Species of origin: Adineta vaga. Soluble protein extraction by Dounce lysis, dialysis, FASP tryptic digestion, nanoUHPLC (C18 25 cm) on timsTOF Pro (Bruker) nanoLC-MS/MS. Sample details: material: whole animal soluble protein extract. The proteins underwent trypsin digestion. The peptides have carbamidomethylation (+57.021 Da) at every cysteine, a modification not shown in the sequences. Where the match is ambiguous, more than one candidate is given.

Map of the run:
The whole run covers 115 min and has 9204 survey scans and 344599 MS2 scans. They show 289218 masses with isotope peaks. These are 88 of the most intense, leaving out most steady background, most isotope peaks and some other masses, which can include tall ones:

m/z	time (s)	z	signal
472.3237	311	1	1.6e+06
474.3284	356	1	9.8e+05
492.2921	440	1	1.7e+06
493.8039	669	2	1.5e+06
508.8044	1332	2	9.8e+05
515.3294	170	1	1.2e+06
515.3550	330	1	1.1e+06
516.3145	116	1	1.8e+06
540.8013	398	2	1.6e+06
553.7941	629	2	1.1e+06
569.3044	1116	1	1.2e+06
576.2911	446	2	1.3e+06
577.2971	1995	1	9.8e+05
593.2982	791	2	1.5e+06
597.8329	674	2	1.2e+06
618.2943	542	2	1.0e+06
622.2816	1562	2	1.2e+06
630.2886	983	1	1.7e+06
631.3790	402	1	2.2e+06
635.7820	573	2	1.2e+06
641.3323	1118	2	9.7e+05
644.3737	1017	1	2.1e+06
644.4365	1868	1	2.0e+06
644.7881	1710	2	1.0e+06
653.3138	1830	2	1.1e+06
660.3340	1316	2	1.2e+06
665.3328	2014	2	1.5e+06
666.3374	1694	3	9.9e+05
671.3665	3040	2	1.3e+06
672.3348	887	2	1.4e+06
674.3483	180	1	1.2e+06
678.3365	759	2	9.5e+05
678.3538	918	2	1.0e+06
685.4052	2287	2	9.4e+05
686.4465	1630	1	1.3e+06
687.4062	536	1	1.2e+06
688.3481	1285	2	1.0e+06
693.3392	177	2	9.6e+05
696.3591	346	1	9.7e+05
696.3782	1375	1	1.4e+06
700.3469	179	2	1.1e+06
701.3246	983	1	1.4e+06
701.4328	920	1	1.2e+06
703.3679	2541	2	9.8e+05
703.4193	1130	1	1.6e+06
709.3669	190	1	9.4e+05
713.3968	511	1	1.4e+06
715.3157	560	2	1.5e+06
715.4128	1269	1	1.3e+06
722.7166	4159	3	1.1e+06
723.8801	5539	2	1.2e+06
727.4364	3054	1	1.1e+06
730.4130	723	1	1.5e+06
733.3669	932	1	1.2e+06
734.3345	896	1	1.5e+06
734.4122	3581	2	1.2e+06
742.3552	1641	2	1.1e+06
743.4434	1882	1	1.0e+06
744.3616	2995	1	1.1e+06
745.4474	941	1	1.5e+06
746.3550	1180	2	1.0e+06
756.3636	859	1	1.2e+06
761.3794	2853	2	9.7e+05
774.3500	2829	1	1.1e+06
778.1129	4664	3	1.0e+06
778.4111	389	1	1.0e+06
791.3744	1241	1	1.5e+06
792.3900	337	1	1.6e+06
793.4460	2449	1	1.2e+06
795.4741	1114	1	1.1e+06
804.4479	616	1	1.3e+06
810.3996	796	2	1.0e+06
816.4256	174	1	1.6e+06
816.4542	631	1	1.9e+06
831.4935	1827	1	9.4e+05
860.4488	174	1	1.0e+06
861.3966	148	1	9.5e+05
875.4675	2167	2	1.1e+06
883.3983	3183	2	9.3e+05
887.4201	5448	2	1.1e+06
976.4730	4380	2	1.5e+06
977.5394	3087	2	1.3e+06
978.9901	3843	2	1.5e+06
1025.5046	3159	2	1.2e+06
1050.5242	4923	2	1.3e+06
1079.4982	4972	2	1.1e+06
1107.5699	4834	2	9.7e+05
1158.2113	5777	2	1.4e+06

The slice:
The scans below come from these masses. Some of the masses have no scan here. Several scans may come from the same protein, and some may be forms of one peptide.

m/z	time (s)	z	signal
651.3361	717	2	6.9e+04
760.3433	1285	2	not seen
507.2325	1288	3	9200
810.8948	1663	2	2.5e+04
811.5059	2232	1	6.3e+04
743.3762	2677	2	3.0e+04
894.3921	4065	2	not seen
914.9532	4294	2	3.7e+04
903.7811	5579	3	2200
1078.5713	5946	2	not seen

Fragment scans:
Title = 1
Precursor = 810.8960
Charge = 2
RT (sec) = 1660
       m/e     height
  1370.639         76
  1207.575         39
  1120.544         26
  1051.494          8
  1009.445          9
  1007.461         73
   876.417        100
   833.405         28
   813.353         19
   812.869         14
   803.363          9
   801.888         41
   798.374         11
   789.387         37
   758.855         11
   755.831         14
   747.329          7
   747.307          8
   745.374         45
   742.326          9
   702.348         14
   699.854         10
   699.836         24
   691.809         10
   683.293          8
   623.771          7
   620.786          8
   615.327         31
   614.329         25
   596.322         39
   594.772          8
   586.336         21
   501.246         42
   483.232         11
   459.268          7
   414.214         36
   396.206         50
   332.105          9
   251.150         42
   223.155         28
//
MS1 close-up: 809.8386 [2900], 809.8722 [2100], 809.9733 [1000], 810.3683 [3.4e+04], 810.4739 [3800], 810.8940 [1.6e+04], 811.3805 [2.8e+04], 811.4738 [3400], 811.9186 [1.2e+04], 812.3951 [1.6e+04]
Interpreted peaks:
y5: 615.327
y6 +S: 702.348
y7 +S: 789.387
y8 +S: 876.417
y9 +M: 1007.461
y10 +L: 1120.544
y11 +S: 1207.575
y12 +Y: 1370.639
b2 +HI: 251.150
b3 +Y: 414.214
b4 +S: 501.246
b5 +L: 614.329
b6 +M: 745.374
b3-H2O: 396.206
b4-H2O: 483.232
b5-H2O: 596.322
a2: 223.155
a5: 586.336
p-H2O++: 801.888
ID: HIYSLMSSSSQQPR
Reliability: 99%

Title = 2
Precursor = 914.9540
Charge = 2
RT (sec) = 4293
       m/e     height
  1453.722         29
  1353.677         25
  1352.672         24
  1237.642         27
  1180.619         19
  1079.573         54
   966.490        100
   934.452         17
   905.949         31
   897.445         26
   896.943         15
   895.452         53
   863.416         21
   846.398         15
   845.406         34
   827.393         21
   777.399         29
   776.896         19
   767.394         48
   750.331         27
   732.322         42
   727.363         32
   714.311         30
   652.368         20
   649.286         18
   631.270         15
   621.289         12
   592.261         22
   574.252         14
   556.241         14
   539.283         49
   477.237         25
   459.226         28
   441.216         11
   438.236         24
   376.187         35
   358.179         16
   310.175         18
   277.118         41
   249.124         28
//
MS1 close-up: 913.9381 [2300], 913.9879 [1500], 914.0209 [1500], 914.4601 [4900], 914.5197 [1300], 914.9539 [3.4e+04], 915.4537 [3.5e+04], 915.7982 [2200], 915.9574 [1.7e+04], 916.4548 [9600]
Interpreted peaks:
y2 +YK: 310.175
y3 +Q: 438.236
y4 +T: 539.283
y5 +L: 652.368
y6 +D: 767.394
y7 +Q: 895.452
y8 +A: 966.490
y9 +L: 1079.573
y10 +T: 1180.619
y11 +G: 1237.642
y12 +D: 1352.672
y13 +T: 1453.722
y13++: 727.363
y14++ +V: 776.896
b2 +EF: 277.118
b3 +V: 376.187
b4 +T: 477.237
b5 +D: 592.261
b6 +G: 649.286
b7 +T: 750.331
b8 +L: 863.416
b9 +A: 934.452
b3-H2O: 358.179
b4-H2O: 459.226
b5-H2O: 574.252
b6-H2O: 631.270
b7-H2O: 732.322
b8-H2O: 845.406
a2: 249.124
a6: 621.289
p-H2O++: 905.949
y14++ isotope: 777.399
y12 isotope: 1353.677
ID: EFVTDGTLAQDLTQYK
Reliability: 99%

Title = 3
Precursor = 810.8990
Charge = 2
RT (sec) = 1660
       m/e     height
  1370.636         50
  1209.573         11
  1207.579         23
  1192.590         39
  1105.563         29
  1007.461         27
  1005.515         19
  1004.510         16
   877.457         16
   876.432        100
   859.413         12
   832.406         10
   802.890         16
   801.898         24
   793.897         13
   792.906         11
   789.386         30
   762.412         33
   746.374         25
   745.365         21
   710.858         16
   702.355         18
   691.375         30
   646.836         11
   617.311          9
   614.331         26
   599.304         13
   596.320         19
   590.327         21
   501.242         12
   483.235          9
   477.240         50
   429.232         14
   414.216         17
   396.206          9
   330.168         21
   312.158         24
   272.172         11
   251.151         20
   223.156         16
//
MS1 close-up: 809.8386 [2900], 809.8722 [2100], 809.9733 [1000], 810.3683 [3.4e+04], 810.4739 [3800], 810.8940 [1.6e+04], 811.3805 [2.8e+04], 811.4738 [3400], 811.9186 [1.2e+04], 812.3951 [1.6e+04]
The same precursor as scan 1 and at about the same time. The peaks in common include scan 1's b4, b5, b6, y6, y7, y9, y11 and y12.
Interpreted peaks:
y2 +PR: 272.172
y6: 702.355
y7 +S: 789.386
y9 +MS: 1007.461
y11 +SL: 1207.579
y12 +Y: 1370.636
b2 +HI: 251.151
b3 +Y: 414.216
b4 +S: 501.242
b5 +L: 614.331
b6 +M: 745.365
b7 +S: 832.406
b3-H2O: 396.206
b4-H2O: 483.235
b5-H2O: 596.320
a2: 223.156
p-H2O++: 801.898
ID: HIYSLMSSSSQQPR
Reliability: 99%
Further peaks fit a co-eluting peptide: ISEVSTQNATLSSQR (2+), giving b3 330.168, b4 429.232, y4 477.240, y5 590.327, b6 617.311, y6 691.375, y7 762.412, b8 859.413, y9 1004.510, y10 1105.563, y11 1192.590

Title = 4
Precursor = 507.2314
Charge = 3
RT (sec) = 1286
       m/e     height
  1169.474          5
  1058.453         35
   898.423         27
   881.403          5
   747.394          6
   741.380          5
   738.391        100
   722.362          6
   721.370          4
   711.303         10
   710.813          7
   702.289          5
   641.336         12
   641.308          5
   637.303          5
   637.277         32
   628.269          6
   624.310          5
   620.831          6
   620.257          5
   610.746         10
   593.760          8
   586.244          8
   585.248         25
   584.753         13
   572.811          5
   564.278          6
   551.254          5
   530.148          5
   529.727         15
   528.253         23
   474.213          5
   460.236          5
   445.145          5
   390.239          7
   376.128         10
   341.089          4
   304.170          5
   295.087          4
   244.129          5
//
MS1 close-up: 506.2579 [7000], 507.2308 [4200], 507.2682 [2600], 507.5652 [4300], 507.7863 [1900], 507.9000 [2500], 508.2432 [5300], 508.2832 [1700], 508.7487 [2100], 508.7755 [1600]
Interpreted peaks:
y4: 528.253
y5 +L: 641.336
y6 +P: 738.391
y7 +C: 898.423
y8 +C: 1058.453
y8++: 529.727
y9++ +Q: 593.760
y10++ +S: 637.277
y11++ +F: 710.813
y11+++: 474.213
y5-NH3: 624.310
y6-NH3: 721.370
y7-NH3: 881.403
y9-NH3: 1169.474
y9-H2O++: 584.753
y9-NH3++: 585.248
y10-H2O++: 628.269
int SQC: 376.128
int PLSHE: 564.278
ID: VFSQCCPLSHER
Reliability: 99%

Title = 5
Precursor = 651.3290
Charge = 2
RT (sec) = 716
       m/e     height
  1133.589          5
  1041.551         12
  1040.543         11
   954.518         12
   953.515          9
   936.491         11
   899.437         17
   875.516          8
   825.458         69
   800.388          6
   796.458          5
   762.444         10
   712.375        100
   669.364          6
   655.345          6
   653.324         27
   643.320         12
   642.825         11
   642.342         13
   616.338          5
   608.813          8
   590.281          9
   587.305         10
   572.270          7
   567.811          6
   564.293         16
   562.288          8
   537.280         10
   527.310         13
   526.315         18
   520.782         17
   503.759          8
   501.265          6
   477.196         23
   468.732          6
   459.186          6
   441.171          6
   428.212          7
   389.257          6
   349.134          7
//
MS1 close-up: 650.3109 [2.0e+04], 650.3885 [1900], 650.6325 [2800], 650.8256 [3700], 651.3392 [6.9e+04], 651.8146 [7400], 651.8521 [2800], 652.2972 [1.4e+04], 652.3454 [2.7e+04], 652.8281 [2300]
Interpreted peaks:
y3 +LTR: 389.257
y4 +H: 526.315
y5 +E: 655.345
y6 +G: 712.375
y7 +I: 825.458
y8 +Q: 953.515
y9 +S: 1040.543
y9++: 520.782
y10++ +S: 564.293
b4: 349.134
b5 +Q: 477.196
b6 +I: 590.281
y8-NH3: 936.491
b5-H2O: 459.186
b6-H2O: 572.270
a6: 562.288
p-NH3++: 642.825
int QIGE: 428.212
y9 isotope: 1041.551
ID: SSSSQIGEHLTR
Reliability: 99%

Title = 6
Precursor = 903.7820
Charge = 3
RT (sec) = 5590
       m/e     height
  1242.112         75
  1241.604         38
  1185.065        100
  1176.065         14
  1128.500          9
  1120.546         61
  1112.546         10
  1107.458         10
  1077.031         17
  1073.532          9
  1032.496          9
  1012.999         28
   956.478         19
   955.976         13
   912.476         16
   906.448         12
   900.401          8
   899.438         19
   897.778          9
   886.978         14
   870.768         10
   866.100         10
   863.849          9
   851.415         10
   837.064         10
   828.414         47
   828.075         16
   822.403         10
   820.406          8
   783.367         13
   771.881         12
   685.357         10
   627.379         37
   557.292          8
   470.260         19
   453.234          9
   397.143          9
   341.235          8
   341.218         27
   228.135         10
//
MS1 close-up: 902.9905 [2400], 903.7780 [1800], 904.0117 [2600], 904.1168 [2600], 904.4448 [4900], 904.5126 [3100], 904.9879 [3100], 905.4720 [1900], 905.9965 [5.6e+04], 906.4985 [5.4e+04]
Interpreted peaks:
y5: 627.379
y14++: 899.438
y15++ +I: 955.976
y16++ +N: 1012.999
y17++ +Q: 1077.031
y18++ +S: 1120.546
y19++ +E: 1185.065
y20++ +I: 1241.604
y20+++: 828.075
b2 +NL: 228.135
b3 +I: 341.218
b4 +E: 470.260
b5 +S: 557.292
b6 +Q: 685.357
b8 +NI: 912.476
y19-H2O++: 1176.065
b4-NH3: 453.234
p-H2O+++: 897.778
y15++ isotope: 956.478
y20++ isotope: 1242.112
ID: NLIESQNICDFFHYSITPIEIR
Reliability: 90%

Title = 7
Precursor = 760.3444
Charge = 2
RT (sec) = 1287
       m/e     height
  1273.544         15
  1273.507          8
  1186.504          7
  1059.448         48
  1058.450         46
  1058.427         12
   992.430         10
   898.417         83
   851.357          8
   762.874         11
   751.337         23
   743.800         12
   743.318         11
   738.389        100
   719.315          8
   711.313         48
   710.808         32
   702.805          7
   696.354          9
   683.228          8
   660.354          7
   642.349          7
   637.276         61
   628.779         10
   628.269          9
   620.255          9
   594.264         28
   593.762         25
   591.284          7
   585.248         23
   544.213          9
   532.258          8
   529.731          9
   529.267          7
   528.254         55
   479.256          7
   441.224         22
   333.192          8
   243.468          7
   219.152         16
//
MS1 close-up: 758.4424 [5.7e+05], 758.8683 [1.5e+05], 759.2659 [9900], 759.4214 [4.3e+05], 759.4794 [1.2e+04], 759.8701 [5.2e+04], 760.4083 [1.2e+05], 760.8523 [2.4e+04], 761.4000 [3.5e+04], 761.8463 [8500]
Same neutral mass as scan 4, at another charge and at about the same time. Shared peaks include scan 4's y4, y6, y7, y8, y8++, y9++, y10++ and y11++.
Interpreted peaks:
y3 +HER: 441.224
y4 +S: 528.254
y6 +PL: 738.389
y7 +C: 898.417
y8 +C: 1058.450
y8++: 529.731
y9 +Q: 1186.504
y9++: 593.762
y10 +S: 1273.544
y10++: 637.276
y11++ +F: 710.808
b8: 992.430
y9-NH3++: 585.248
y10-H2O++: 628.269
a2: 219.152
p-H2O++: 751.337
y9++ isotope: 594.264
y11++ isotope: 711.313
y8 isotope: 1059.448
ID: VFSQCCPLSHER
Reliability: 99%

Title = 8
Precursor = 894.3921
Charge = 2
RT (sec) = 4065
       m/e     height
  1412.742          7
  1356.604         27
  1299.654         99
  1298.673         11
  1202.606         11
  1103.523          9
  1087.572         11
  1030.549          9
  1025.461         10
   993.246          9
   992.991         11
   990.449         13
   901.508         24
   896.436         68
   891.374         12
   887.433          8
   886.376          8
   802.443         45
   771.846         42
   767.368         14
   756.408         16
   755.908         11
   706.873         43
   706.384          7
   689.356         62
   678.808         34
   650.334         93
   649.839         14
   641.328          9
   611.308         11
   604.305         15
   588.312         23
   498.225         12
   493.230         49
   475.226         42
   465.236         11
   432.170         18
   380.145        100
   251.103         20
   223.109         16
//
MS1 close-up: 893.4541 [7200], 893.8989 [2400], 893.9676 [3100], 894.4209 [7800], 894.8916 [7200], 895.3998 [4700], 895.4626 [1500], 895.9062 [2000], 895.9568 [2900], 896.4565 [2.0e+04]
Interpreted peaks: -
ID: none found

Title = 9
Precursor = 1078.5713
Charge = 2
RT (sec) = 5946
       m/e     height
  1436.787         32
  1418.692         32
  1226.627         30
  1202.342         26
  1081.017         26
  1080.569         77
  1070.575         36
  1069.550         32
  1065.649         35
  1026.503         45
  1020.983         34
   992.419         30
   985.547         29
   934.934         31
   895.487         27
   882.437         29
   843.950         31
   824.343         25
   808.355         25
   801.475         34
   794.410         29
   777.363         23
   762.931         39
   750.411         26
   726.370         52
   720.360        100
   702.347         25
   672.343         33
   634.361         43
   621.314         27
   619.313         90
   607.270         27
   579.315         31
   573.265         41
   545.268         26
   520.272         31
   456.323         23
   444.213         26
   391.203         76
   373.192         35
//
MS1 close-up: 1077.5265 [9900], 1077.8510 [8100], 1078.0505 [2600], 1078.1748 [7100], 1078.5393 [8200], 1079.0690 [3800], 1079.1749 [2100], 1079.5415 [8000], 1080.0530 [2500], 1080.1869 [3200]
Interpreted peaks:
y5: 520.272
y8 +VYL: 895.487
y11 +SIM: 1226.627
y13 +PL: 1436.787
b3 +YIN: 391.203
b5 +ID: 619.313
b6 +T: 720.360
b3-H2O: 373.192
b6-H2O: 702.347
p-H2O++: 1069.550
int NIDT: 444.213
ID: YINIDTPLSIMVYLASNTK
Reliability: 90%

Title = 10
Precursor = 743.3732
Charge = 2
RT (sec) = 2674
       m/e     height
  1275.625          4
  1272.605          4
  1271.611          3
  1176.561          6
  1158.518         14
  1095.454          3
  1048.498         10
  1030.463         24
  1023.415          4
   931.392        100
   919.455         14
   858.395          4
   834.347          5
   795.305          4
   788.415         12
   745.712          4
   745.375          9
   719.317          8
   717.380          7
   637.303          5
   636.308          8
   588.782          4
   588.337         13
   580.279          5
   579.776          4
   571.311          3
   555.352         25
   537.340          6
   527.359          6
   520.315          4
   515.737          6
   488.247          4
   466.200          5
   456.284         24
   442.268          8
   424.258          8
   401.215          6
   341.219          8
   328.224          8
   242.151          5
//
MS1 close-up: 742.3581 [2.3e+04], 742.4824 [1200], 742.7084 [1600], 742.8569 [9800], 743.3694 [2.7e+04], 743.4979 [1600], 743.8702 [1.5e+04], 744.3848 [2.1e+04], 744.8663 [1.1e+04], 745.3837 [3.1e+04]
Interpreted peaks:
y3 +PER: 401.215
y4 +S: 488.247
y6 +CA: 719.317
y7 +D: 834.347
y8 +P: 931.392
y8++: 466.200
y9 +V: 1030.463
y9++: 515.737
y10 +Q: 1158.518
y11 +I: 1271.611
y11++: 636.308
b3 +TII: 328.224
b4 +Q: 456.284
b5 +V: 555.352
b5-H2O: 537.340
a5: 527.359
int IQ: 242.151
int IQV: 341.219
y11 isotope: 1272.605
ID: TIIQVPDCASPER
Reliability: 99%

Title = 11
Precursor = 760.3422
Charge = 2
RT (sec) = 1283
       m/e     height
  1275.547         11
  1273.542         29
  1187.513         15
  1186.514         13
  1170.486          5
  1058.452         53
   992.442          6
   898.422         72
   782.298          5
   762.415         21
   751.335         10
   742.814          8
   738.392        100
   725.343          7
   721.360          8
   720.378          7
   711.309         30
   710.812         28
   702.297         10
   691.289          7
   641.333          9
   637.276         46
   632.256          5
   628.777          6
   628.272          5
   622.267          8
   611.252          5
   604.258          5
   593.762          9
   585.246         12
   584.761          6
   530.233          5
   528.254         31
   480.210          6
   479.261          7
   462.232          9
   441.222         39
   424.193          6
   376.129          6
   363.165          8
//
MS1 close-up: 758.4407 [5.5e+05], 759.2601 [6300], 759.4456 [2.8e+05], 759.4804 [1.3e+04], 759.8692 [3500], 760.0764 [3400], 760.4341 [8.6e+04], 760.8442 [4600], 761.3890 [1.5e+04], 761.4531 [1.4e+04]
Same neutral mass as scan 4, in a different charge state and at about the same time. The peaks in common include that scan's y4, y5, y6, y7, y8, y9++, y10++ and y11++.
Interpreted peaks:
y3 +HER: 441.222
y4 +S: 528.254
y5 +L: 641.333
y6 +P: 738.392
y7 +C: 898.422
y8 +C: 1058.452
y9 +Q: 1186.514
y9++: 593.762
y10 +S: 1273.542
y10++: 637.276
y11++ +F: 710.812
b4: 462.232
b5 +C: 622.267
b6 +C: 782.298
b8 +PL: 992.442
y3-NH3: 424.193
y6-H2O: 720.378
y6-NH3: 721.360
y9-NH3++: 585.246
y10-H2O++: 628.272
y11-NH3++: 702.297
b5-H2O: 604.258
p-H2O++: 751.335
int FSQ: 363.165
int SQC: 376.129
y10-H2O++ isotope: 628.777
y11++ isotope: 711.309
y9 isotope: 1187.513
ID: VFSQCCPLSHER
Reliability: 99%

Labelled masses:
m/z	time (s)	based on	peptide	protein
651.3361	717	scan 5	SSSSQIGEHLTR	Sec39 domain-containing protein (A0A814Q4D8)
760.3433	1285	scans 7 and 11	VFSQCCPLSHER	K Homology domain-containing protein (A0A815FR68)
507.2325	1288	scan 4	VFSQCCPLSHER	K Homology domain-containing protein (A0A815FR68)
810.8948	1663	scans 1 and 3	HIYSLMSSSSQQPR	K Homology domain-containing protein (A0A815FR68)
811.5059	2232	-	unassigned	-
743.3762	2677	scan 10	TIIQVPDCASPER	K Homology domain-containing protein (A0A815FR68)
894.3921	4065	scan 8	unassigned	-
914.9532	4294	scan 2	EFVTDGTLAQDLTQYK	a variant or close relative of D-2-hydroxyglutarate dehydrogenase, mitochondrial (A0A815FRX8)
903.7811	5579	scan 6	NLIESQNICDFFHYSITPIEIR	Sec39 domain-containing protein (A0A814Q4D8)
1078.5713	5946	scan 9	YINIDTPLSIMVYLASNTK	Sec39 domain-containing protein (A0A814Q4D8)

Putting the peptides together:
- Scans 1, 3, 4, 7, 10 and 11: 3 peptides of K Homology domain-containing protein (BJG266_LOCUS33799, A0A815FR68, Adineta steineri). These scans cover residues 82-94, 194-205 and 222-235 of its 484 residues.
- Scans 5, 6 and 9: 3 peptides of Sec39 domain-containing protein (EDS130_LOCUS20715, A0A814Q4D8, Adineta ricciae). These scans cover residues 439-450, 983-1004 and 1176-1194 of its 1900 residues.